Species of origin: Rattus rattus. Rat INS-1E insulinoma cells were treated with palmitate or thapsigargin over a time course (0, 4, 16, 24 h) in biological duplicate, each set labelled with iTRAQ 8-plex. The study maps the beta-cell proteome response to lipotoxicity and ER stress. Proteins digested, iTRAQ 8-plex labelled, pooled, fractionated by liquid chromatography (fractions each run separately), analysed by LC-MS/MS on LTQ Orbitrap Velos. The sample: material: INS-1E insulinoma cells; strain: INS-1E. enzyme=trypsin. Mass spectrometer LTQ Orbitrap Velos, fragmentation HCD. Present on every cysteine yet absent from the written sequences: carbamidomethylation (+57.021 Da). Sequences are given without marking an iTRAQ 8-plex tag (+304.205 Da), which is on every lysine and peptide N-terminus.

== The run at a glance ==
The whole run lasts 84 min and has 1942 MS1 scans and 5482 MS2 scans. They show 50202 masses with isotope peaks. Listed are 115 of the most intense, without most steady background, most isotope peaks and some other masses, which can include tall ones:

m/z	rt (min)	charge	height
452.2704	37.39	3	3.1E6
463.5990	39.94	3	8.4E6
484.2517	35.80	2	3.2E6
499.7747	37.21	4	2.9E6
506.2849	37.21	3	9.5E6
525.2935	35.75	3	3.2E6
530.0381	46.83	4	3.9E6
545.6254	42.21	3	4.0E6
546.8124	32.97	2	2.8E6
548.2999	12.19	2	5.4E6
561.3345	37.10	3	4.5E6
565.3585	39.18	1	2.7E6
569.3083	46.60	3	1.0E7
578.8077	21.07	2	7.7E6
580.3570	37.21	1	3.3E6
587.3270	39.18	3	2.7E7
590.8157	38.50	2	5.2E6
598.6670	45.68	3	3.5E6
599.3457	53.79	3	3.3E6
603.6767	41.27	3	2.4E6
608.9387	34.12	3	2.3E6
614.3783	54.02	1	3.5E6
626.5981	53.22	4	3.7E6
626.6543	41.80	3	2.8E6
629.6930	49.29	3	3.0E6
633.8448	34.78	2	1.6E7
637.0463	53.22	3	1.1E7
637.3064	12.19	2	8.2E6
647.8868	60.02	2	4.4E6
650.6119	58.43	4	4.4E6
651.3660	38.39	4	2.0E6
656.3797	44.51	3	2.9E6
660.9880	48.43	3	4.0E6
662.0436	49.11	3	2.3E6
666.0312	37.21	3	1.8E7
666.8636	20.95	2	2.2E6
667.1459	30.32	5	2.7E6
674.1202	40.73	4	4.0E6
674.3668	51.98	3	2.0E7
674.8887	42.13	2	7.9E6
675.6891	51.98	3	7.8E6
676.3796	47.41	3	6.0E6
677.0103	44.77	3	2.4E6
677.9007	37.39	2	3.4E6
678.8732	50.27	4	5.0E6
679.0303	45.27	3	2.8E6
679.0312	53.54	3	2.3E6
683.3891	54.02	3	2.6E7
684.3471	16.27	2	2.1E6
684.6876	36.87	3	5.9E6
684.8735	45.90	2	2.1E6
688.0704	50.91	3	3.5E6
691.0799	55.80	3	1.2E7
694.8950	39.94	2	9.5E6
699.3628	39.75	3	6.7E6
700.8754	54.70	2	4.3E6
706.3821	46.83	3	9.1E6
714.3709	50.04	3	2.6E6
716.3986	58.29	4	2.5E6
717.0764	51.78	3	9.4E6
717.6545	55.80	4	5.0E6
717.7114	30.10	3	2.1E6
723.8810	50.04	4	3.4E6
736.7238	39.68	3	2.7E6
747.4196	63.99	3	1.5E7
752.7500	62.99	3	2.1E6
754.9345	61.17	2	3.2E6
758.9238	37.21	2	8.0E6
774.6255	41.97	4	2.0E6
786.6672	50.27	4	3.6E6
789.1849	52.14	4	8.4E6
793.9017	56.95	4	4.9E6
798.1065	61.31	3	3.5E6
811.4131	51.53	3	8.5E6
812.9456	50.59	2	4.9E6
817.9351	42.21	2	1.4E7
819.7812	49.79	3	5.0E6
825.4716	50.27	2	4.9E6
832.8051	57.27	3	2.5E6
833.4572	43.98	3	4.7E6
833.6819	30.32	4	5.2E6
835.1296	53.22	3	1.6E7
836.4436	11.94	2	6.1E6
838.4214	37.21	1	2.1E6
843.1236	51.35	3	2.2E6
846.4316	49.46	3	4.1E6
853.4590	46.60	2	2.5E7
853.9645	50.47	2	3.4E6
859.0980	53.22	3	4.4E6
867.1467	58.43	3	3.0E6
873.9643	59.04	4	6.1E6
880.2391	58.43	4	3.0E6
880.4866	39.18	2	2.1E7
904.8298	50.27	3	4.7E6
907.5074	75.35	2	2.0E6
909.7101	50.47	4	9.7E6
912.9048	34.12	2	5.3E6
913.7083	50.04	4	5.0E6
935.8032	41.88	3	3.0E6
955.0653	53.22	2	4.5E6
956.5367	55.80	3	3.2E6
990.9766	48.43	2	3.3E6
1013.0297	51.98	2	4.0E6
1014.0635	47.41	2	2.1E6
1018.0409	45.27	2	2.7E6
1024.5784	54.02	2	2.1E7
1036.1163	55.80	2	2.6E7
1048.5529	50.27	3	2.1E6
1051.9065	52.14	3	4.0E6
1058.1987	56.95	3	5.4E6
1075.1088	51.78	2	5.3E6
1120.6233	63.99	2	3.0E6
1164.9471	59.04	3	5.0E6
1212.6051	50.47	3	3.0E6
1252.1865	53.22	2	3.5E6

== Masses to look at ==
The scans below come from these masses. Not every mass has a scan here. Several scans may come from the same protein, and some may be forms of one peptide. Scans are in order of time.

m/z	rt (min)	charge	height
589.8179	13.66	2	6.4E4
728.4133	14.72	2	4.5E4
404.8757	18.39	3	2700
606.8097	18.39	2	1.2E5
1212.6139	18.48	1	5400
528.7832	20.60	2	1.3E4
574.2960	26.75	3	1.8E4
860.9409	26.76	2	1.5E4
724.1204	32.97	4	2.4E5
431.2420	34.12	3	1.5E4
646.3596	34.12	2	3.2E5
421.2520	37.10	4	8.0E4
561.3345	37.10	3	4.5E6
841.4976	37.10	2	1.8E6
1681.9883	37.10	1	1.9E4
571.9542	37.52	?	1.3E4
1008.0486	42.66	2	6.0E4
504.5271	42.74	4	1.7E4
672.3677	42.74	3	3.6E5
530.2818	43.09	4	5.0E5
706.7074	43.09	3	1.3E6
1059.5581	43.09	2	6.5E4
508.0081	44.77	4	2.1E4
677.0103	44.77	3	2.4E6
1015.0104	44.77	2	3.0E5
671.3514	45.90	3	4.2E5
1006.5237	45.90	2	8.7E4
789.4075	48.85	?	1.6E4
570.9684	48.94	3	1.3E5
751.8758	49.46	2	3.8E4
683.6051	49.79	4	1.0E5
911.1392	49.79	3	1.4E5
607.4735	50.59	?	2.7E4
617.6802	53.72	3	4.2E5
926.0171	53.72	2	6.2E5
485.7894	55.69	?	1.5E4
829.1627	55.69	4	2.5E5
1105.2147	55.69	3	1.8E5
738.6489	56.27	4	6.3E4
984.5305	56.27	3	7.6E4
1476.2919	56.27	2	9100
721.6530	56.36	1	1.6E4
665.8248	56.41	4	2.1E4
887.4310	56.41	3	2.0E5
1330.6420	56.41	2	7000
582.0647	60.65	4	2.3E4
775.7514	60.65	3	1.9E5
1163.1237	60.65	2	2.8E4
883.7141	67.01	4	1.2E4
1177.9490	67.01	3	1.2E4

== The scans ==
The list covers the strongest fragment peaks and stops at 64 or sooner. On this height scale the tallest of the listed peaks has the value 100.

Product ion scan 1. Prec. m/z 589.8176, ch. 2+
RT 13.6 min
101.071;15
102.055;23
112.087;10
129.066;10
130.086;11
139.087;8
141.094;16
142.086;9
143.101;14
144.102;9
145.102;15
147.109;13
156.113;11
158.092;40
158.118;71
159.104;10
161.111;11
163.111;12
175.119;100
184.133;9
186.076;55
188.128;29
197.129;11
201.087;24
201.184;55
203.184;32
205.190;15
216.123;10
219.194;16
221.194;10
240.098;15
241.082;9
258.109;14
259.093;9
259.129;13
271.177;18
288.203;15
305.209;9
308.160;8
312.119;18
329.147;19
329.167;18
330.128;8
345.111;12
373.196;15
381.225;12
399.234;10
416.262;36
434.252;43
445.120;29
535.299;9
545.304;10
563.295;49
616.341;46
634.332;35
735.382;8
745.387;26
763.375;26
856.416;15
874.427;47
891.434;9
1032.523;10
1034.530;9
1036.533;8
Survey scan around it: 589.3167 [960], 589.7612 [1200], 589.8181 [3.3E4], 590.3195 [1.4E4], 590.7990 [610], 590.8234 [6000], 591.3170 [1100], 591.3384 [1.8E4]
Peak identities: 175.119 = y1 +R; 288.203 = y2 +I; 416.262 = y3 +Q; 545.304 = y4 +E; 616.341 = y5 +A; 745.387 = y6 +E; 373.196 = y6++; 434.252 = b1 +E; 563.295 = b2 +E; 634.332 = b3 +A; 763.375 = b4 +E; 891.434 = b5 +Q; 158.092 = y1-NH3; 271.177 = y2-NH3; 399.234 = y3-NH3; 535.299 = a2; 735.382 = a4; 201.087 = EA internal; 240.098 = EQ-H2O internal; 258.109 = EQ internal; 312.119 = EAE-H2O internal; 329.147 = AEQ internal; 330.128 = EAE internal; 101.071 = immonium Q; 102.055 = immonium E; 112.087 = immonium R-NH3; 305.209 = intact tag
Sequence: EEAEQIR (confidence 0.80) or EEAEQLR (confidence 0.15)
The sequence fits with Ile and with Leu.

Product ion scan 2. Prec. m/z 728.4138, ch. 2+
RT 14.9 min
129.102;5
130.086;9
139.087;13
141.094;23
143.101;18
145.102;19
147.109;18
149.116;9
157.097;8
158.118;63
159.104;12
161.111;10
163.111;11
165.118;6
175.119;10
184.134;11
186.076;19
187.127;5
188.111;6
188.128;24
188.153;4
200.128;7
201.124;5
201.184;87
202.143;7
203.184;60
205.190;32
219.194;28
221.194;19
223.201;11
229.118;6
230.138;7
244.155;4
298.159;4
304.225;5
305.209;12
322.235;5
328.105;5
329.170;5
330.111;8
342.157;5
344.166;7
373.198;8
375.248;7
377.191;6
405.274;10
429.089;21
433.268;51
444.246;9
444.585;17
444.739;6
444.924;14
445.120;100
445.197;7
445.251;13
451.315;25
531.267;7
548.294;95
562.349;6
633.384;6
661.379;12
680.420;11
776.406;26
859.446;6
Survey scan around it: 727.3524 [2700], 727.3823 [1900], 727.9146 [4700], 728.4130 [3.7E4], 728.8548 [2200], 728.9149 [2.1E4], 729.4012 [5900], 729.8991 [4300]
Peak identities: 451.315 = y1 +K; 680.420 = y3 +TQ; 433.268 = b1 +Q; 548.294 = b2 +D; 661.379 = b3 +I; 776.406 = b4 +D; 562.349 = y2-NH3; 531.267 = b2-NH3; 859.446 = b5-H2O; 405.274 = a1; 633.384 = a3; 445.197 = DIDT internal; 305.209 = intact tag
Sequence: QDIDTQK (confidence 0.99)

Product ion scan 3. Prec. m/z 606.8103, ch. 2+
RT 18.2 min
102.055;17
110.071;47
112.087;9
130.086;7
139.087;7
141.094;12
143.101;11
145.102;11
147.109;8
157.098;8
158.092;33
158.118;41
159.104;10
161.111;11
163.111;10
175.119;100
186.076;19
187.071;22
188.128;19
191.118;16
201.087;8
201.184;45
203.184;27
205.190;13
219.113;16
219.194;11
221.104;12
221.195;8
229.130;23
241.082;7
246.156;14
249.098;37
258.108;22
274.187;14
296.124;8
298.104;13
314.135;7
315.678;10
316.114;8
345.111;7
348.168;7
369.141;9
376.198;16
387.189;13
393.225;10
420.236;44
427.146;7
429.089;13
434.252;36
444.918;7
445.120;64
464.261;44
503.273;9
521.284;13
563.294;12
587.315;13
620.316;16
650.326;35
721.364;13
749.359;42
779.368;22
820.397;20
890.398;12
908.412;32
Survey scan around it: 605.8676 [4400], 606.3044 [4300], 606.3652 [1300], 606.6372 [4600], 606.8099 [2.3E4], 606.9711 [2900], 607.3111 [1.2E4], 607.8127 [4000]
Peak identities: 175.119 = y1 +R; 246.156 = y2 +A; 393.225 = y3 +F; 464.261 = y4 +A; 650.326 = y6 +GE; 779.368 = y7 +E; 434.252 = b1 +E; 563.294 = b2 +E; 620.316 = b3 +G; 749.359 = b4 +E; 820.397 = b5 +A; 158.092 = y1-NH3; 229.130 = y2-NH3; 376.198 = y3-NH3; 721.364 = a4; 258.108 = GEA internal; 298.104 = EGE-H2O internal; 316.114 = EGE internal; 102.055 = immonium E; 112.087 = immonium R-NH3
Sequence: EEGEAFAR (confidence 0.99)

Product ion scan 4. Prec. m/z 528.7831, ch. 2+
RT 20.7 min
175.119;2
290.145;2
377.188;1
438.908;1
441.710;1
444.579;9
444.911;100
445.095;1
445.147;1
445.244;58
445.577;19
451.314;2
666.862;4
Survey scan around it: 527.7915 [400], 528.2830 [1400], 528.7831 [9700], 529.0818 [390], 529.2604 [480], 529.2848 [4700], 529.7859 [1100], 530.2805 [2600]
Peak identities: none made
Sequence: no peptide assigned

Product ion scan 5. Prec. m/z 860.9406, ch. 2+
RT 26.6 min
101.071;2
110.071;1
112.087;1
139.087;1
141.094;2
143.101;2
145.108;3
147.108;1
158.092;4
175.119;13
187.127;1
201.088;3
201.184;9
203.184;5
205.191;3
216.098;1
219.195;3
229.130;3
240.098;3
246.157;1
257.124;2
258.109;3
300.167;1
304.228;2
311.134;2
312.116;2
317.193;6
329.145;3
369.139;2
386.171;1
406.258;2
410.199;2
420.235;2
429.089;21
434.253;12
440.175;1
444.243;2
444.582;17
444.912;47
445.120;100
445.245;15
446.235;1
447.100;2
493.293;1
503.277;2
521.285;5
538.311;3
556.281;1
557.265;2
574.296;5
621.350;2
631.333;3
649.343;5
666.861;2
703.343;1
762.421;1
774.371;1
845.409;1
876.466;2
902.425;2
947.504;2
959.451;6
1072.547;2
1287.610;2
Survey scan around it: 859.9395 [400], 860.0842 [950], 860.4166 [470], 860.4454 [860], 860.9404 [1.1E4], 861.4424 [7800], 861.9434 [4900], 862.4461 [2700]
Peak identities: 175.119 = y1 +R; 246.157 = y2 +A; 317.193 = y3 +A; 446.235 = y4 +E; 574.296 = y5 +Q; 703.343 = y6 +E; 774.371 = y7 +A; 845.409 = y8 +A; 902.425 = y9 +G; 959.451 = y10 +G; 1072.547 = y11 +L; 1287.610 = y13 +SQ; 434.253 = b1 +E; 521.285 = b2 +S; 649.343 = b3 +Q; 762.421 = b4 +L; 876.466 = b6 +GG; 947.504 = b7 +A; 158.092 = y1-NH3; 229.130 = y2-NH3; 300.167 = y3-NH3; 556.281 = y5-H2O; 557.265 = y5-NH3; 503.277 = b2-H2O; 631.333 = b3-H2O; 406.258 = a1; 493.293 = a2; 621.350 = a3; 257.124 = GGAA internal; 311.134 = AEQ-H2O internal; 329.145 = AEQ internal; 101.071 = immonium Q; 112.087 = immonium R-NH3
Sequence: ESQLGGAAEQEAAR (confidence 0.99)

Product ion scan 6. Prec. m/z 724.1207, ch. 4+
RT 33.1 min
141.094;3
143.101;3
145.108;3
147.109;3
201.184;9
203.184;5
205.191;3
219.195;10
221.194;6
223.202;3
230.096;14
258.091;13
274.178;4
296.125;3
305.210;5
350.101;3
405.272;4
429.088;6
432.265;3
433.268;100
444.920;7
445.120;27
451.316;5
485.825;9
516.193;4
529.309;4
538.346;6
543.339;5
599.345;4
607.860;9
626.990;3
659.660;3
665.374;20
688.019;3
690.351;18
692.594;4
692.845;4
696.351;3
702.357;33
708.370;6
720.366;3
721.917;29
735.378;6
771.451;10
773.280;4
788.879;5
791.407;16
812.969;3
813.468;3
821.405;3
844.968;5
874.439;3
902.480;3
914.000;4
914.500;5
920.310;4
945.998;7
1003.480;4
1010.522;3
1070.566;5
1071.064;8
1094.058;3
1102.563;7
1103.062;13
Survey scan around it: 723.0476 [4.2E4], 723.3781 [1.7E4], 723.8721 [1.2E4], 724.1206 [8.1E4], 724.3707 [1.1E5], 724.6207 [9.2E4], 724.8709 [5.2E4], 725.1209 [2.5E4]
Peak identities: 451.316 = y1 +K; 538.346 = y2 +S; 485.825 = y3++ +K; 543.339 = y4++ +D; 607.860 = y5++ +E; 665.374 = y6++ +D; 721.917 = y7++ +I; 771.451 = y8++ +V; 844.968 = y9++ +M(+15.99); 902.480 = y10++ +D; 945.998 = y11++ +S; 1010.522 = y12++ +E; 1102.563 = y14++ +PS; 735.378 = y14+++; 433.268 = b1 +Q; 690.351 = b3 +PC; 874.439 = b5 +PS; 1003.480 = b6 +E; 599.345 = y5-NH3++; 812.969 = y9-CH4SO++; 914.000 = y11-CH4SO++; 1070.566 = y14-CH4SO++; 1094.058 = y14-NH3++; 405.272 = a1; 230.096 = PC-CO internal; 258.091 = PC internal; 350.101 = SDM(+15.99) internal; 516.193 = PSESD internal; 305.210 = intact tag; 813.468 = y9-CH4SO++ 13C; 914.500 = y11-CH4SO++ 13C; 1071.064 = y14-CH4SO++ 13C; 1103.062 = y14++ 13C
Sequence: QPCPSESDM(+15.99)VIDEDKSK (confidence 0.99)

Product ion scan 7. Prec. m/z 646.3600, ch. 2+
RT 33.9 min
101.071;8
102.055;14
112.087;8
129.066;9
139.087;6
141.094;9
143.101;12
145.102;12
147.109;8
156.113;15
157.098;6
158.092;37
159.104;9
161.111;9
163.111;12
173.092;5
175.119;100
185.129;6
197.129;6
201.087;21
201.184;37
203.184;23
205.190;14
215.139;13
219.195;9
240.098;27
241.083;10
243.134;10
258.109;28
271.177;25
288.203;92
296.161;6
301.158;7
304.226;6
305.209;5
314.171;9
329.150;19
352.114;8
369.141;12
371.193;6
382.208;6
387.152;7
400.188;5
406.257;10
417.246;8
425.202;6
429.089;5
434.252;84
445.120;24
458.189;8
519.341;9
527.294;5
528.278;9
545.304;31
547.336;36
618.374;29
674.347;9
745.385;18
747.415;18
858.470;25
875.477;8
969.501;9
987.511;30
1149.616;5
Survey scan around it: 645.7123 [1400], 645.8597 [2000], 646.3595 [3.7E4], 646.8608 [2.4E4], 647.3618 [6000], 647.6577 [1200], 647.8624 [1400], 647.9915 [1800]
Peak identities: 175.119 = y1 +R; 288.203 = y2 +L; 417.246 = y3 +E; 545.304 = y4 +Q; 674.347 = y5 +E; 745.385 = y6 +A; 858.470 = y7 +L; 434.252 = b1 +E; 547.336 = b2 +L; 618.374 = b3 +A; 747.415 = b4 +E; 875.477 = b5 +Q; 158.092 = y1-NH3; 271.177 = y2-NH3; 527.294 = y4-H2O; 528.278 = y4-NH3; 406.257 = a1; 519.341 = a2; 173.092 = AE-CO internal; 185.129 = LA internal; 201.087 = AE internal; 215.139 = EL-CO internal; 240.098 = EQ-H2O internal; 243.134 = EL internal; 258.109 = EQ internal; 296.161 = LAE-H2O internal; 314.171 = LAE internal; 329.150 = AEQ internal; 369.141 = EQE-H2O internal; 371.193 = QEL internal; 387.152 = EQE internal; 458.189 = AEQE internal; 101.071 = immonium Q; 102.055 = immonium E; 112.087 = immonium R-NH3; 305.209 = intact tag
Sequence: ELAEQELR (confidence 0.99)

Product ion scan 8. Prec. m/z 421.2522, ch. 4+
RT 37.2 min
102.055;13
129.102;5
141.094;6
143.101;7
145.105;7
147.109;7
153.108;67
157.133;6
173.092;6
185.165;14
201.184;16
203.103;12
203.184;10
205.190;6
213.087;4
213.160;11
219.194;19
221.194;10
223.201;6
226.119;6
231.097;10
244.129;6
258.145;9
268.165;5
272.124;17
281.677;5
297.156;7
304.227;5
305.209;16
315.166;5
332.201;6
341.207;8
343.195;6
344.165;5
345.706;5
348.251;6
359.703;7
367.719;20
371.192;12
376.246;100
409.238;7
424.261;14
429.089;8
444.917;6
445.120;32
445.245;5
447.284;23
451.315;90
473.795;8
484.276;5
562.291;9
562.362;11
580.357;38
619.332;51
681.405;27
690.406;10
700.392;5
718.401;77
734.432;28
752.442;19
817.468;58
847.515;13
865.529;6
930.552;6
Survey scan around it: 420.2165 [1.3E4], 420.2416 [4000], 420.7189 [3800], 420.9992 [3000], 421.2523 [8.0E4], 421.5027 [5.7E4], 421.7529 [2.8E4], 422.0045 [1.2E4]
Peak identities: 451.315 = y1 +K; 580.357 = y2 +E; 681.405 = y3 +T; 341.207 = y3++; 752.442 = y4 +A; 865.529 = y5 +L; 376.246 = b1 +A; 447.284 = b2 +A; 619.332 = b4 +N(+0.98)G; 718.401 = b5 +V; 817.468 = b6 +V; 930.552 = b7 +L; 281.677 = y2-H2O++; 332.201 = y3-H2O++; 734.432 = y4-H2O; 367.719 = y4-H2O++; 847.515 = y5-H2O; 424.261 = y5-H2O++; 473.795 = y6-H2O++; 700.392 = b5-H2O; 348.251 = a1; 690.406 = a5; 173.092 = AT internal; 185.165 = VL-CO internal; 203.103 = TE-CO internal; 213.087 = TE-H2O internal; 213.160 = VL internal; 231.097 = TE internal; 272.124 = N(+0.98)GV internal; 371.192 = N(+0.98)GVV internal; 102.055 = immonium E; 305.209 = intact tag
Sequence: AAN(+0.98)GVVLATEK (confidence 0.98)

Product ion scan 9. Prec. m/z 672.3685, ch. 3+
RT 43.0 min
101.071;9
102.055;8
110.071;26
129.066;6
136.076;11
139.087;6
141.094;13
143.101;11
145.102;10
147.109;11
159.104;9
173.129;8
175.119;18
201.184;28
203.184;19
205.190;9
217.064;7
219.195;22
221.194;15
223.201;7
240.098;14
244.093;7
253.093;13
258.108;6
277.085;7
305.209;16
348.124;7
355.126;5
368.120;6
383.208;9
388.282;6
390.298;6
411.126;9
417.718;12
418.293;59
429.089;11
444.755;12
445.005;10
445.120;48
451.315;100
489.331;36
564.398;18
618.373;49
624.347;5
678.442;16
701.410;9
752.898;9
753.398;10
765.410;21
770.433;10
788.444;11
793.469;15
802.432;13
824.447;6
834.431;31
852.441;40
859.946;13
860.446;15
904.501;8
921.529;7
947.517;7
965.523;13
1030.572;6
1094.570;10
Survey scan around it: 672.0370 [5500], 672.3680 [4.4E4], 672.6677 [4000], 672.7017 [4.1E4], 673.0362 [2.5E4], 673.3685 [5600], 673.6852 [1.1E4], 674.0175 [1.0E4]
Peak identities: 451.315 = y1 +K; 564.398 = y2 +I; 678.442 = y3 +N; 793.469 = y4 +D; 921.529 = y5 +Q; 418.293 = b1 +L; 489.331 = b2 +A; 618.373 = b3 +E; 765.410 = b4 +M(+15.99); 852.441 = b5 +S; 965.523 = b6 +L; 1094.570 = b7 +E; 904.501 = y5-NH3; 701.410 = b4-CH4SO; 788.444 = b5-CH4SO; 834.431 = b5-H2O; 947.517 = b6-H2O; 1030.572 = b7-CH4SO; 390.298 = a1; 824.447 = a5; 240.098 = EQ-H2O internal; 244.093 = QD internal; 258.108 = EQ internal; 277.085 = EM(+15.99) internal; 348.124 = AEM(+15.99) internal; 101.071 = immonium Q; 102.055 = immonium E; 305.209 = intact tag
Sequence: LAEM(+15.99)SLEQDNIK (confidence 0.99)

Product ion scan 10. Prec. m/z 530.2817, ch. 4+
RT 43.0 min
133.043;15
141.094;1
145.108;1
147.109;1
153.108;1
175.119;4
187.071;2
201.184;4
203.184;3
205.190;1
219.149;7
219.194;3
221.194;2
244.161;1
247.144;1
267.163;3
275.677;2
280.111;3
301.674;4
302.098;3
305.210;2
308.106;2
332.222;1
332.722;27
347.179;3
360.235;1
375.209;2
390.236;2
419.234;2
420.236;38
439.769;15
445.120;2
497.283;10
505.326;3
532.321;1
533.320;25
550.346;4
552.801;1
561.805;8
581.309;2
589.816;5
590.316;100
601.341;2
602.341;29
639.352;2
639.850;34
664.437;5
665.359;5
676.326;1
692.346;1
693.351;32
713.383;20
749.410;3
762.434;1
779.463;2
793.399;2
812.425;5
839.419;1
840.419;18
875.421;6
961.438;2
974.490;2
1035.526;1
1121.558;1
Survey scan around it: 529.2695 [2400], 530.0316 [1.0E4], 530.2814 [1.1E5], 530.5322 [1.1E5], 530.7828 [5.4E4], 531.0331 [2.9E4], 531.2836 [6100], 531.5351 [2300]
Peak identities: 175.119 = y1 +R; 664.437 = y3 +GK; 332.722 = y3++; 779.463 = y4 +D; 390.236 = y4++; 439.769 = y5++ +V; 497.283 = y6++ +D; 561.805 = y7++ +E; 590.316 = y8++ +G; 639.850 = y9++ +V; 713.383 = y10++ +F; 793.399 = y11++ +C; 420.236 = b1 +D; 533.320 = b2 +L; 693.351 = b3 +C; 840.419 = b4 +F; 762.434 = y4-NH3; 552.801 = y7-H2O++; 581.309 = y8-H2O++; 505.326 = a2; 665.359 = a3; 812.425 = a4; 187.071 = GE internal; 219.149 = FV-CO internal; 247.144 = FV internal; 280.111 = CF-CO internal; 302.098 = GED internal; 308.106 = CF internal; 133.043 = immonium C(cam); 305.210 = intact tag
Sequence: DLCFVGEDVDGKR (confidence 0.99)

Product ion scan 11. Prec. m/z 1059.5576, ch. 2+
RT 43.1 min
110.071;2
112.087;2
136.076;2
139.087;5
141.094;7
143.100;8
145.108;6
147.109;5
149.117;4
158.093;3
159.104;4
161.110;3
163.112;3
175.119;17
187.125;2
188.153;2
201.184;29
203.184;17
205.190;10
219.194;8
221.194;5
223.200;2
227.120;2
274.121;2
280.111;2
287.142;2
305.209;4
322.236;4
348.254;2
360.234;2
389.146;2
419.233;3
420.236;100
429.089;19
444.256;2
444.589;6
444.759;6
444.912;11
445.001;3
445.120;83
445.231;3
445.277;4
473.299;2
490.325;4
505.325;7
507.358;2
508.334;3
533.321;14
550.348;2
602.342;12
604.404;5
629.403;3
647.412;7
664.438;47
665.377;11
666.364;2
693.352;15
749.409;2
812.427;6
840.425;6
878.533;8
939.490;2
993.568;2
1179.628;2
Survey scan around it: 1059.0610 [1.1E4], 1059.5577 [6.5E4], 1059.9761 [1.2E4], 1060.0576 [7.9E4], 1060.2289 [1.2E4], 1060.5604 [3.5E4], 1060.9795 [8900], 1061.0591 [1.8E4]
Same neutral mass as scan 10, in a different charge state and at about the same time. Recurring here: that scan's b1, b2, b3, b4, y1 and y3.
Peak identities: 175.119 = y1 +R; 664.438 = y3 +GK; 878.533 = y5 +VD; 993.568 = y6 +D; 1179.628 = y8 +GE; 420.236 = b1 +D; 533.321 = b2 +L; 693.352 = b3 +C; 840.425 = b4 +F; 939.490 = b5 +V; 158.093 = y1-NH3; 647.412 = y3-NH3; 505.325 = a2; 812.427 = a4; 274.121 = LC internal; 490.325 = GK internal; 112.087 = immonium R-NH3; 305.209 = intact tag
Sequence: DLCFVGEDVDGKR (confidence 0.99)

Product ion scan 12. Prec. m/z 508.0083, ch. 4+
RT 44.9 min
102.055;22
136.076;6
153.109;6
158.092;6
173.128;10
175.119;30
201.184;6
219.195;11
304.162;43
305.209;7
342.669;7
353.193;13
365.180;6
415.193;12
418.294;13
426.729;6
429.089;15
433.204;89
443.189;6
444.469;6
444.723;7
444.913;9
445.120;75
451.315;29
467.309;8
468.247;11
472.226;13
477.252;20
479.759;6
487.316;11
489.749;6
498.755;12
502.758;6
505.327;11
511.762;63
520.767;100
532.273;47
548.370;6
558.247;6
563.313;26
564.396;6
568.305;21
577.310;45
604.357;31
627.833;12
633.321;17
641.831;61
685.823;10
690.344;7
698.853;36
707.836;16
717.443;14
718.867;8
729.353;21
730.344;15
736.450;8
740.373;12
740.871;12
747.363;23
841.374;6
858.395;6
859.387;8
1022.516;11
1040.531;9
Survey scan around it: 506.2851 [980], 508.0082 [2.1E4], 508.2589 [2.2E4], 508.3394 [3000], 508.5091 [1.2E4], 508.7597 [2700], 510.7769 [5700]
Peak identities: 175.119 = y1 +R; 304.162 = y2 +E; 433.204 = y3 +E; 532.273 = y4 +V; 633.321 = y5 +T; 747.363 = y6 +N; 353.193 = b3++ +ERD; 426.729 = b4++ +F; 477.252 = b5++ +T; 1040.531 = b6 +S; 520.767 = b6++; 577.310 = b7++ +L; 641.831 = b8++ +E; 698.853 = b9++ +N; 158.092 = y1-NH3; 415.193 = y3-H2O; 729.353 = y6-H2O; 365.180 = y6-H2O++; 858.395 = y7-H2O; 859.387 = y7-NH3; 468.247 = b5-H2O++; 1022.516 = b6-H2O; 511.762 = b6-H2O++; 568.305 = b7-H2O++; 690.344 = b9-NH3++; 740.373 = b10-H2O++; 740.871 = b10-NH3++; 102.055 = immonium E; 305.209 = intact tag; 730.344 = y6-H2O 13C
Sequence: ERDFTSLENTVEER (confidence 0.99)

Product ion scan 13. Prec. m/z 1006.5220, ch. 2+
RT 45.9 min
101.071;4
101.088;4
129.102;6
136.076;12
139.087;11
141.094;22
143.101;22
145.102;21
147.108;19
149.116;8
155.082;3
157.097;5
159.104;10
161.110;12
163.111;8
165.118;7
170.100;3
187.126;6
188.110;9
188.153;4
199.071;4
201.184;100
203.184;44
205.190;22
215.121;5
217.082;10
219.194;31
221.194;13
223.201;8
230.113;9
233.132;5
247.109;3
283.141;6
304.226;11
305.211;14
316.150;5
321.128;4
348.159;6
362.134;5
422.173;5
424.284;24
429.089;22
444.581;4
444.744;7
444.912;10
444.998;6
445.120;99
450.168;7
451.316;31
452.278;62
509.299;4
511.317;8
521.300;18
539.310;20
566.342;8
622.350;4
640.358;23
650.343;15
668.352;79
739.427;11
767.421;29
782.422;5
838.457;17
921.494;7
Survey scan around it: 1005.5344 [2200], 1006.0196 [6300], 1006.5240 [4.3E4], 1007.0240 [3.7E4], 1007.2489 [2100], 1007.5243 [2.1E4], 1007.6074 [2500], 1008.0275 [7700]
Peak identities: 451.316 = y1 +K; 566.342 = y2 +D; 782.422 = y4 +SE; 452.278 = b1 +F; 539.310 = b2 +S; 668.352 = b3 +E; 767.421 = b4 +V; 838.457 = b5 +A; 521.300 = b2-H2O; 650.343 = b3-H2O; 921.494 = b6-H2O; 424.284 = a1; 511.317 = a2; 640.358 = a3; 739.427 = a4; 316.150 = SEV internal; 101.071 = immonium Q; 136.076 = immonium Y; 305.211 = intact tag
Sequence: FSEVATQYSEDK (confidence 0.99)

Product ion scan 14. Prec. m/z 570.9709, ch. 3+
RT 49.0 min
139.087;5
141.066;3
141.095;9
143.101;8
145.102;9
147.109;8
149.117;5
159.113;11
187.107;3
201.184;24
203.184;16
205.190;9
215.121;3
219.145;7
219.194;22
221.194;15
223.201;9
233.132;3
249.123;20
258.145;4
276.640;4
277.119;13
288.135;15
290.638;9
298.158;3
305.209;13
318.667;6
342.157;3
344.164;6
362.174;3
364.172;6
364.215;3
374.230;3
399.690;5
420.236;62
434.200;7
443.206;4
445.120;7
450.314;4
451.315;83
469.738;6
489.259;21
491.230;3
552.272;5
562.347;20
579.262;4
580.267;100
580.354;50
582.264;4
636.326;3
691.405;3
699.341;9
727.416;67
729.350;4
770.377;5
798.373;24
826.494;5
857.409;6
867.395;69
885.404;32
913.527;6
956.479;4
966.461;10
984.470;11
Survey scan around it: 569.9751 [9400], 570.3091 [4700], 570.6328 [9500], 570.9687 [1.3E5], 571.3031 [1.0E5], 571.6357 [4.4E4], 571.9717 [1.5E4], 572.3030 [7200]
Peak identities: 451.315 = y1 +K; 580.354 = y2 +E; 727.416 = y3 +F; 364.215 = y3++; 826.494 = y4 +V; 913.527 = y5 +S; 420.236 = b1 +N(+0.98); 580.267 = b2 +C; 798.373 = b4 +FA; 885.404 = b5 +S; 984.470 = b6 +V; 562.347 = y2-H2O; 867.395 = b5-H2O; 966.461 = b6-H2O; 552.272 = a2; 699.341 = a3; 770.377 = a4; 857.409 = a5; 956.479 = a6; 159.113 = SV-CO internal; 187.107 = SV internal; 249.123 = FE-CO internal; 258.145 = ASV internal; 277.119 = FE internal; 305.209 = intact tag
Sequence: N(+0.98)CFASVFEK (confidence 0.99)

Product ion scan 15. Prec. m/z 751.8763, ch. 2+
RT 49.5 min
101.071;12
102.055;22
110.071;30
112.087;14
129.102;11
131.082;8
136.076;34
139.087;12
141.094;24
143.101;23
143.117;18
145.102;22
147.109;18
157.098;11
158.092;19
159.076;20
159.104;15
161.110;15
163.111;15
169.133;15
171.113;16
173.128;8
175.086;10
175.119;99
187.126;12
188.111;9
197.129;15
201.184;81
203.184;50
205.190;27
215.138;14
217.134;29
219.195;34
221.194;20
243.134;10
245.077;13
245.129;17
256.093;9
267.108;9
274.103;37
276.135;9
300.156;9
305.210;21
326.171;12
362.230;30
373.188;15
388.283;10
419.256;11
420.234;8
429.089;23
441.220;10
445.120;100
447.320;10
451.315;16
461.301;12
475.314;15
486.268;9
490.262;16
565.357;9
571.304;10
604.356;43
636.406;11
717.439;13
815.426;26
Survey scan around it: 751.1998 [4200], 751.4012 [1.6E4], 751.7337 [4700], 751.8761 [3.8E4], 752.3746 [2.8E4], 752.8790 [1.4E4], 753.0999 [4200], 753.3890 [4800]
Peak identities: none made
Sequence: not identified

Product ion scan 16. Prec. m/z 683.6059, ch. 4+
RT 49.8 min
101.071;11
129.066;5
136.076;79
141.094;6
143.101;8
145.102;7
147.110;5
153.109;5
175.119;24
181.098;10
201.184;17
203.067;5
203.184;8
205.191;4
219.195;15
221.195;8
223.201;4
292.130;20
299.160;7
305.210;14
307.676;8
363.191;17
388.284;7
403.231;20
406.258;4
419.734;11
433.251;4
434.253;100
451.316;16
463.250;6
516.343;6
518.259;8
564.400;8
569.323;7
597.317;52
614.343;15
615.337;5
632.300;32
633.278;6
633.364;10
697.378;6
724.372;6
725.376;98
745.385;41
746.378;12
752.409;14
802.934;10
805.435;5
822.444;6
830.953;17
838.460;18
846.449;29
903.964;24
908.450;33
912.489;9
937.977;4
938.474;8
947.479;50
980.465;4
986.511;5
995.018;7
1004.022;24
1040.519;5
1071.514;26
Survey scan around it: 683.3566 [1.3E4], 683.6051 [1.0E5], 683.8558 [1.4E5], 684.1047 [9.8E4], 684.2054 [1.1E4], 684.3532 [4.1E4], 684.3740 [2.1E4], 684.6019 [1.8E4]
Peak identities: 175.119 = y1 +R; 403.231 = y3 +LD; 518.259 = y4 +D; 632.300 = y5 +N; 745.385 = y6 +L; 908.450 = y7 +Y; 1071.514 = y8 +Y; 752.409 = y9++ +K; 802.934 = y10++ +T; 846.449 = y11++ +S; 903.964 = y12++ +D; 947.479 = y13++ +S; 1004.022 = y14++ +L; 434.253 = b1 +E; 597.317 = b2 +Y; 725.376 = b3 +Q; 838.460 = b4 +L; 1040.519 = b6 +SD; 830.953 = b9++ +STK; 912.489 = b10++ +Y; 938.474 = y13-H2O++; 995.018 = y14-H2O++; 822.444 = b9-NH3++; 406.258 = a1; 569.323 = a2; 697.378 = a3; 203.067 = SD internal; 292.130 = YQ internal; 101.071 = immonium Q; 136.076 = immonium Y; 305.210 = intact tag; 746.378 = y6 13C
Sequence: EYQLSDSTKYYLNDLDR (confidence 0.99)

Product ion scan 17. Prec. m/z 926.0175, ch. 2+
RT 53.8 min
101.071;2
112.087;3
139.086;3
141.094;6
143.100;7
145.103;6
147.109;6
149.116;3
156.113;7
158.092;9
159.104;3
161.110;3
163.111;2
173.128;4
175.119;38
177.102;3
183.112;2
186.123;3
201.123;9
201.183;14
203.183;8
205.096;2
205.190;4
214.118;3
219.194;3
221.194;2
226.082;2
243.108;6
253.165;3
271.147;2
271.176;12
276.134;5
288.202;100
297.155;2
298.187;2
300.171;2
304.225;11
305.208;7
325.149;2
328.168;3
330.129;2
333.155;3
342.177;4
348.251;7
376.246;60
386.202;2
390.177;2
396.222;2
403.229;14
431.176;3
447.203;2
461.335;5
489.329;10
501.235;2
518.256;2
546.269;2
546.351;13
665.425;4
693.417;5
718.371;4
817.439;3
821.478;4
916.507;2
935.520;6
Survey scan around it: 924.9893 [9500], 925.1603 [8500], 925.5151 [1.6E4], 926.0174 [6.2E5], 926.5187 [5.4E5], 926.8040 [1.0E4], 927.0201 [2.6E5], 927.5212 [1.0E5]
Peak identities: 175.119 = y1 +R; 288.202 = y2 +L; 403.229 = y3 +D; 518.256 = y4 +D; 718.371 = y6 +TV; 817.439 = y7 +V; 916.507 = y8 +V; 376.246 = b1 +A; 489.329 = b2 +L; 546.351 = b3 +G; 693.417 = b4 +F; 821.478 = b5 +Q; 935.520 = b6 +N; 158.092 = y1-NH3; 271.176 = y2-NH3; 386.202 = y3-NH3; 501.235 = y4-NH3; 348.251 = a1; 461.335 = a2; 665.425 = a4; 173.128 = VT-CO internal; 177.102 = GF-CO internal; 183.112 = VT-H2O internal; 186.123 = NV-CO internal; 201.123 = VT internal; 205.096 = GF internal; 214.118 = NV internal; 243.108 = QN internal; 276.134 = FQ internal; 330.129 = VDD internal; 333.155 = GFQ internal; 342.177 = QNV internal; 390.177 = FQN internal; 431.176 = TVDD internal; 447.203 = GFQN internal; 101.071 = immonium Q; 112.087 = immonium R-NH3; 305.208 = intact tag
Sequence: ALGFQNVVTVDDLR (confidence 0.99)

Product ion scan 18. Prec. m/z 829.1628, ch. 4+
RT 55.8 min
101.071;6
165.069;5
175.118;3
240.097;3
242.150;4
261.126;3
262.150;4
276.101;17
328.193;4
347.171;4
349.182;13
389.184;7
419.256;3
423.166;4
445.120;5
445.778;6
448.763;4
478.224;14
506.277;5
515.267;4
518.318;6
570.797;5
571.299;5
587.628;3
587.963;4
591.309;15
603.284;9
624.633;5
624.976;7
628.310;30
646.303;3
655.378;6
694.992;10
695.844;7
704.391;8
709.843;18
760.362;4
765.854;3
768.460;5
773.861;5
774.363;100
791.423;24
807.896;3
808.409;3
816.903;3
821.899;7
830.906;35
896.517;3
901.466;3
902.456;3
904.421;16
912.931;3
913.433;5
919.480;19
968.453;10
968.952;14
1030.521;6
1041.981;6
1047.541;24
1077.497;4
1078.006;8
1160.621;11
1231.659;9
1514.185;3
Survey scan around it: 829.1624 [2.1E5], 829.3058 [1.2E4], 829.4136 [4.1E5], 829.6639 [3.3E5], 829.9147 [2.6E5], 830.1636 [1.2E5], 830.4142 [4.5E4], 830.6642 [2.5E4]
Peak identities: 175.118 = y1 +R; 262.150 = y2 +S; 349.182 = y3 +S; 478.224 = y4 +E; 591.309 = y5 +L; 704.391 = y6 +L; 791.423 = y7 +S; 919.480 = y8 +Q; 1047.541 = y9 +Q; 1160.621 = y10 +I; 1231.659 = y11 +A; 419.256 = b1 +N; 518.318 = b2 +V; 655.378 = b3 +H; 328.193 = b3++; 768.460 = b4 +L; 896.517 = b5 +Q; 448.763 = b5++; 506.277 = b6++ +D; 570.797 = b7++ +E; 628.310 = b8++ +D; 709.843 = b9++ +Y; 774.363 = b10++ +E; 830.906 = b11++ +I; 904.421 = b12++ +M(+15.99); 968.453 = b13++ +Q; 1041.981 = b14++ +F; 1077.497 = b15++ +A; 901.466 = y8-H2O; 902.456 = y8-NH3; 1030.521 = y9-NH3; 515.267 = y9-H2O++; 765.854 = b10-NH3++; 821.899 = b11-H2O++; 242.150 = LQ internal; 261.126 = IM(+15.99) internal; 276.101 = M(+15.99)Q internal; 347.171 = QFA internal; 389.184 = IM(+15.99)Q internal; 423.166 = M(+15.99)QF internal; 101.071 = immonium Q; 571.299 = b7++ 13C; 968.952 = b13++ 13C; 1078.006 = b15++ 13C
Sequence: NVHLQDEDYEIM(+15.99)QFAIQQSLLESSR (confidence 0.99)

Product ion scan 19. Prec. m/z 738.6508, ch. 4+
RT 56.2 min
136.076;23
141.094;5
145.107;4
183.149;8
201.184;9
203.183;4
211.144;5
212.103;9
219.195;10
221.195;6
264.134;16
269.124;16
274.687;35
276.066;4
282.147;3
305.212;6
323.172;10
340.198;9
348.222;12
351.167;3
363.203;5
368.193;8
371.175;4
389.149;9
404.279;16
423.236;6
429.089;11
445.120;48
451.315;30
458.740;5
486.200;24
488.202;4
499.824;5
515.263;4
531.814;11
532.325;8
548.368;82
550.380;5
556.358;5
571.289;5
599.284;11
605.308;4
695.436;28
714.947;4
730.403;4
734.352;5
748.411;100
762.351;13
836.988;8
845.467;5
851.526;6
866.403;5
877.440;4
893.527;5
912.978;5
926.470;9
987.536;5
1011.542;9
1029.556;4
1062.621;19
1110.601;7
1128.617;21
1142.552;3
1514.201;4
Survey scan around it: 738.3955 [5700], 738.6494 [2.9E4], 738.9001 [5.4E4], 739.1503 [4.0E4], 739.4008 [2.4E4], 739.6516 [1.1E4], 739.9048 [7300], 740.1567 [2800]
Peak identities: 451.315 = y1 +K; 548.368 = y2 +P; 274.687 = y2++; 695.436 = y3 +F; 348.222 = y3++; 851.526 = y5 +GV; 1062.621 = y7 +PN; 531.814 = y7++; 404.279 = b1 +V; 748.411 = b4 +QTD; 845.467 = b5 +P; 1029.556 = b7 +PS; 1128.617 = b8 +V; 730.403 = b4-H2O; 1011.542 = b7-H2O; 1110.601 = b8-H2O; 183.149 = PI-CO internal; 211.144 = PI internal; 212.103 = PN internal; 264.134 = PPS-H2O internal; 269.124 = PNG internal; 276.066 = CD internal; 282.147 = PPS internal; 368.193 = PNGV internal; 371.175 = PIC internal; 389.149 = ICD internal; 486.200 = PICD internal; 515.263 = PNGVF internal; 599.284 = PICDL internal; 762.351 = PICDLY internal; 136.076 = immonium Y; 305.212 = intact tag
Sequence: VQTDPPSVPICDLYPNGVFPK (confidence 0.99)

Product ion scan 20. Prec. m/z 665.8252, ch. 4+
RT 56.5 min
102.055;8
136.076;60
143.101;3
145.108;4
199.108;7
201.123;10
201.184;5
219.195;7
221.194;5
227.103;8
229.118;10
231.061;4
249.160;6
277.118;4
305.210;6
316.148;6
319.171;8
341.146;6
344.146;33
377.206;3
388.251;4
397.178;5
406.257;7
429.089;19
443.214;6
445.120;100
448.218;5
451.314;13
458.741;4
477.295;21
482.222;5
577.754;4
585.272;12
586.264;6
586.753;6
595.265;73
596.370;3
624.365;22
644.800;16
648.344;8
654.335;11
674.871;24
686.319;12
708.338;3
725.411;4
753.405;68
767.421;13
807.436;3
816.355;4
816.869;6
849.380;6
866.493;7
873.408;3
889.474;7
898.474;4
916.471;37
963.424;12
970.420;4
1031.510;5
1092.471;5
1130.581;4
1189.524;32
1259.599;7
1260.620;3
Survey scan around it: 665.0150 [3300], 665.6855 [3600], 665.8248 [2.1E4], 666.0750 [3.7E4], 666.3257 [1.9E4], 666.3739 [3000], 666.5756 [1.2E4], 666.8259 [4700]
Peak identities: 319.171 = y3 +GSR; 448.218 = y4 +E; 585.272 = y5 +H; 686.319 = y6 +T; 849.380 = y7 +Y; 963.424 = y8 +N; 482.222 = y8++; 1092.471 = y9 +E; 1189.524 = y10 +P; 595.265 = y10++; 397.178 = y10+++; 644.800 = y11++ +V; 816.355 = y14++ +DDI; 406.257 = b1 +T; 477.295 = b2 +A; 624.365 = b3 +F; 753.405 = b4 +E; 916.471 = b5 +Y; 1259.599 = b8 +LDD; 586.264 = y10-H2O++; 586.753 = y10-NH3++; 596.370 = a3; 725.411 = a4; 199.108 = PE-CO internal; 201.123 = LD-CO internal; 227.103 = PE internal; 229.118 = LD internal; 231.061 = DD internal; 277.118 = FE internal; 341.146 = PEN internal; 344.146 = LDD internal; 443.214 = DDIV internal; 102.055 = immonium E; 136.076 = immonium Y; 305.210 = intact tag; 816.869 = y14++ 13C; 1260.620 = b8 13C
Sequence: TAFEYLDDIVPENYTHEGSR (confidence 0.99)

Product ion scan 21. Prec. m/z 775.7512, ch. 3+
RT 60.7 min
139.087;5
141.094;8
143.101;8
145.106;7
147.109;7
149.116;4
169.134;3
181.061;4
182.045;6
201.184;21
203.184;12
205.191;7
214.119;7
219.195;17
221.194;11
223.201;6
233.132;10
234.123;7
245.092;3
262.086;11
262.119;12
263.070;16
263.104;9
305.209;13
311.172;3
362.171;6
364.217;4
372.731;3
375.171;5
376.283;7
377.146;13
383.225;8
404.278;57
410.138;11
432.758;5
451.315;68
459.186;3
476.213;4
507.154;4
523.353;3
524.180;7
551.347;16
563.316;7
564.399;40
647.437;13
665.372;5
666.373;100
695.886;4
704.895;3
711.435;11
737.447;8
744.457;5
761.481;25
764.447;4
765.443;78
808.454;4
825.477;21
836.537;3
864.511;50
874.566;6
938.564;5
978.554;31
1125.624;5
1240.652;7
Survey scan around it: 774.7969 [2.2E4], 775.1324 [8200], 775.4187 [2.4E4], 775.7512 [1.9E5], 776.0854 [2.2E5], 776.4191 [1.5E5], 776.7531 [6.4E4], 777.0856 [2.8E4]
Peak identities: 451.315 = y1 +K; 564.399 = y2 +L; 711.435 = y3 +M(+15.99); 825.477 = y4 +N; 938.564 = y5 +I; 404.278 = b1 +V; 551.347 = b2 +F; 666.373 = b3 +D; 765.443 = b4 +V; 864.511 = b5 +V; 978.554 = b6 +N; 1125.624 = b7 +F; 1240.652 = b8 +D; 647.437 = y3-CH4SO; 761.481 = y4-CH4SO; 808.454 = y4-NH3; 874.566 = y5-CH4SO; 376.283 = a1; 523.353 = a2; 737.447 = a4; 214.119 = VN internal; 234.123 = NF-CO internal; 262.086 = NM(+15.99) internal; 262.119 = NF internal; 263.070 = DM(+15.99) internal; 263.104 = FD internal; 362.171 = FDV internal; 375.171 = M(+15.99)IN internal; 377.146 = NFD internal; 410.138 = FDM(+15.99) internal; 476.213 = VNFD internal; 524.180 = NFDM(+15.99) internal; 305.209 = intact tag
Sequence: VFDVVNFDM(+15.99)INM(+15.99)LK (confidence 0.99)

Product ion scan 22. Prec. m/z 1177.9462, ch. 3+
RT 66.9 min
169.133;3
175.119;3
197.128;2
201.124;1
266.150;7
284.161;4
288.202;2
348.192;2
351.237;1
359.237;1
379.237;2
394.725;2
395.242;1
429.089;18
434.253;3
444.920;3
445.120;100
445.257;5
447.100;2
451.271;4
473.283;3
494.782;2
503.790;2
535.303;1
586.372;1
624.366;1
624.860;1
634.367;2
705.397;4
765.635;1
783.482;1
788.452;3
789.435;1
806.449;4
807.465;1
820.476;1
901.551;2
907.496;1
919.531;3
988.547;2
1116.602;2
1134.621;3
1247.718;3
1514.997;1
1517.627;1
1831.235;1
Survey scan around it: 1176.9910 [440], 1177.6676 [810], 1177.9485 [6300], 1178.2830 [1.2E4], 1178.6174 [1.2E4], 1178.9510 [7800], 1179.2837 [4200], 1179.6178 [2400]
Peak identities: 175.119 = y1 +R; 288.202 = y2 +L; 359.237 = y3 +A; 473.283 = y4 +N; 586.372 = y5 +I; 820.476 = y7 +SF; 907.496 = y8 +S; 434.253 = b1 +E; 535.303 = b2 +T; 634.367 = b3 +V; 705.397 = b4 +A; 806.449 = b5 +T; 919.531 = b6 +L; 1134.621 = b8 +SQ; 1247.718 = b9 +I; 445.257 = y8-H2O++; 788.452 = b5-H2O; 901.551 = b6-H2O; 988.547 = b7-H2O; 1116.602 = b8-H2O; 266.150 = PVS-H2O internal; 284.161 = PVS internal; 348.192 = SIF internal; 807.465 = b5 13C
Sequence: ETVATLSQIPVSIFVTGDSGNGM(+15.99)SSFINALR (confidence 0.99)

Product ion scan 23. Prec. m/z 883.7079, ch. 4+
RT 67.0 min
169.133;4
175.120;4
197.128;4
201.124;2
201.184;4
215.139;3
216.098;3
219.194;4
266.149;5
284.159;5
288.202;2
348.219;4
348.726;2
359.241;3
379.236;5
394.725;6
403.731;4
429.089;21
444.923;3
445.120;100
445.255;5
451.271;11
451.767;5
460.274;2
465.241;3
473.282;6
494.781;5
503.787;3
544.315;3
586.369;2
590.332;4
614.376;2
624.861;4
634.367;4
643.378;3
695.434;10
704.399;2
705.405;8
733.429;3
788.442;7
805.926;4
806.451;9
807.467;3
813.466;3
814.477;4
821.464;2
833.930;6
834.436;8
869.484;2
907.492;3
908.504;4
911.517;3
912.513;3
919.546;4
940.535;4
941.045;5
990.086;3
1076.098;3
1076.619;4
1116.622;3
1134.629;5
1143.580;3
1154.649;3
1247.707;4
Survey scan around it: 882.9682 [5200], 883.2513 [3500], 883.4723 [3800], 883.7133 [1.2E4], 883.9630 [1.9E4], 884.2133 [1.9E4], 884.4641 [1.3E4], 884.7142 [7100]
Same neutral mass as scan 22, in a different charge state and at about the same time. Recurring here: scan 22's b8, b9, y1, y2, y3, y4, y5 and y8.
Peak identities: 175.120 = y1 +R; 288.202 = y2 +L; 359.241 = y3 +A; 473.282 = y4 +N; 586.369 = y5 +I; 733.429 = y6 +F; 907.492 = y8 +SS; 634.367 = b3 +ETV; 705.405 = b4 +A; 806.451 = b5 +T; 919.546 = b6 +L; 1134.629 = b8 +SQ; 1247.707 = b9 +I; 445.255 = y8-H2O++; 788.442 = b5-H2O; 1116.622 = b8-H2O; 807.467 = b5 13C
Sequence: ETVATLSQIPVSIFVTGDSGNGM(+15.99)SSFINALR (confidence 0.90)

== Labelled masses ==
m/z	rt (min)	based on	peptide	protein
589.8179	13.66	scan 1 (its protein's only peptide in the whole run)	EEAEQIR (I or L uncertain)	Ccdc186 (or a close relative) (rests on one peptide)
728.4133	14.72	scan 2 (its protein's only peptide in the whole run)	QDIDTQK	Rad50 (rests on one peptide)
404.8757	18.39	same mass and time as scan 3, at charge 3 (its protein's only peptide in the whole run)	EEGEAFAR	Rab2a (rests on one peptide)
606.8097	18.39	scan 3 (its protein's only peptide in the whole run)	EEGEAFAR	Rab2a (rests on one peptide)
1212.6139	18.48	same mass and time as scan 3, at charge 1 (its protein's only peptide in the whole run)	EEGEAFAR	Rab2a (rests on one peptide)
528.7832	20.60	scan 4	not assigned	-
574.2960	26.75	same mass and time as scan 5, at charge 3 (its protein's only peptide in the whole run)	ESQLGGAAEQEAAR	RIKEN cDNA 4933427D14 gene like (A0ABK0M017) (rests on one peptide)
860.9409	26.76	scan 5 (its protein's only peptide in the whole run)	ESQLGGAAEQEAAR	RIKEN cDNA 4933427D14 gene like (A0ABK0M017) (rests on one peptide)
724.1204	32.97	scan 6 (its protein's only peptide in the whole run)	QPCPSESDM(+15.99)VIDEDKSK	Psip1 (rests on one peptide)
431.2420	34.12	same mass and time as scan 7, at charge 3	ELAEQELR	Ankrd13a
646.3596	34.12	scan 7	ELAEQELR	Ankrd13a
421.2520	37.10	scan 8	AAN(+0.98)GVVLATEK	Psma2
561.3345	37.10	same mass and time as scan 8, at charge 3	AAN(+0.98)GVVLATEK	Psma2
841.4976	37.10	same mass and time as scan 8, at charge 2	AAN(+0.98)GVVLATEK	Psma2
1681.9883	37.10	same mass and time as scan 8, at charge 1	AAN(+0.98)GVVLATEK	Psma2
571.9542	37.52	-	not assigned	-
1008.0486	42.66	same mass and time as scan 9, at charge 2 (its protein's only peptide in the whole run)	LAEM(+15.99)SLEQDNIK	Gtf3c3 (rests on one peptide)
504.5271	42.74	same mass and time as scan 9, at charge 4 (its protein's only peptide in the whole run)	LAEM(+15.99)SLEQDNIK	Gtf3c3 (rests on one peptide)
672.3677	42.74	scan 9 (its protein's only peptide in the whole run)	LAEM(+15.99)SLEQDNIK	Gtf3c3 (rests on one peptide)
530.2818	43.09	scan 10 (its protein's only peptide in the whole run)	DLCFVGEDVDGKR	Ctps2 (rests on one peptide)
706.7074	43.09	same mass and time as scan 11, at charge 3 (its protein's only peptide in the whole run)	DLCFVGEDVDGKR	Ctps2 (rests on one peptide)
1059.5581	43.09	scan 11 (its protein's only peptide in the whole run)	DLCFVGEDVDGKR	Ctps2 (rests on one peptide)
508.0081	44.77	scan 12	ERDFTSLENTVEER	Ckap4
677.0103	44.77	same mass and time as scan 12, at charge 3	ERDFTSLENTVEER	Ckap4
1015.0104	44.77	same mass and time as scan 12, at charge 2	ERDFTSLENTVEER	Ckap4
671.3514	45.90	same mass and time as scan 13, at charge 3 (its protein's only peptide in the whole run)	FSEVATQYSEDK	Pin4 (rests on one peptide)
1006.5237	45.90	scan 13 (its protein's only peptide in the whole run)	FSEVATQYSEDK	Pin4 (rests on one peptide)
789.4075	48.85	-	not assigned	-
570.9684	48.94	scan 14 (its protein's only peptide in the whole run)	N(+0.98)CFASVFEK	Arpc2 (rests on one peptide)
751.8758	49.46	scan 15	not assigned	-
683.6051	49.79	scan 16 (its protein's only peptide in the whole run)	EYQLSDSTKYYLNDLDR	Gnaq (rests on one peptide)
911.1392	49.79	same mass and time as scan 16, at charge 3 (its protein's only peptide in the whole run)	EYQLSDSTKYYLNDLDR	Gnaq (rests on one peptide)
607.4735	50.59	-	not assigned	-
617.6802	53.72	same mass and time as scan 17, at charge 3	ALGFQNVVTVDDLR	Hdhd5
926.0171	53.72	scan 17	ALGFQNVVTVDDLR	Hdhd5
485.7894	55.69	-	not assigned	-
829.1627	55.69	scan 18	NVHLQDEDYEIM(+15.99)QFAIQQSLLESSR	Ankrd13a
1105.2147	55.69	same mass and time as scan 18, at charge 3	NVHLQDEDYEIM(+15.99)QFAIQQSLLESSR	Ankrd13a
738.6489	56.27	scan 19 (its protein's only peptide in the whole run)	VQTDPPSVPICDLYPNGVFPK	Metap2 (rests on one peptide)
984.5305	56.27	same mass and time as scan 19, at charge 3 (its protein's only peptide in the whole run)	VQTDPPSVPICDLYPNGVFPK	Metap2 (rests on one peptide)
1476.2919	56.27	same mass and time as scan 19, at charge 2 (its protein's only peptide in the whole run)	VQTDPPSVPICDLYPNGVFPK	Metap2 (rests on one peptide)
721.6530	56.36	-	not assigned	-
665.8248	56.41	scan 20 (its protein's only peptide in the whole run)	TAFEYLDDIVPENYTHEGSR	Ighmbp2 (rests on one peptide)
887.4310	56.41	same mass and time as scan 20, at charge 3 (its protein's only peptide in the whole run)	TAFEYLDDIVPENYTHEGSR	Ighmbp2 (rests on one peptide)
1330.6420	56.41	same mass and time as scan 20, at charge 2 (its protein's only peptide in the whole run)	TAFEYLDDIVPENYTHEGSR	Ighmbp2 (rests on one peptide)
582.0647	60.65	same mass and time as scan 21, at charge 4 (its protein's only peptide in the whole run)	VFDVVNFDM(+15.99)INM(+15.99)LK	Ppwd1 (rests on one peptide)
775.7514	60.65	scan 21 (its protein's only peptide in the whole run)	VFDVVNFDM(+15.99)INM(+15.99)LK	Ppwd1 (rests on one peptide)
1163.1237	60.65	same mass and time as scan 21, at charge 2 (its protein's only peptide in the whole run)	VFDVVNFDM(+15.99)INM(+15.99)LK	Ppwd1 (rests on one peptide)
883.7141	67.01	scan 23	ETVATLSQIPVSIFVTGDSGNGM(+15.99)SSFINALR	Irgm
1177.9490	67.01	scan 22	ETVATLSQIPVSIFVTGDSGNGM(+15.99)SSFINALR	Irgm

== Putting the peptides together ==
- Scans 7 and 18: 2 peptides of Ankyrin repeat domain 13a (Ankrd13a, A0A8I5ZL63, Rattus norvegicus). These scans cover residues 696-720 and 783-790 of its 809 residues.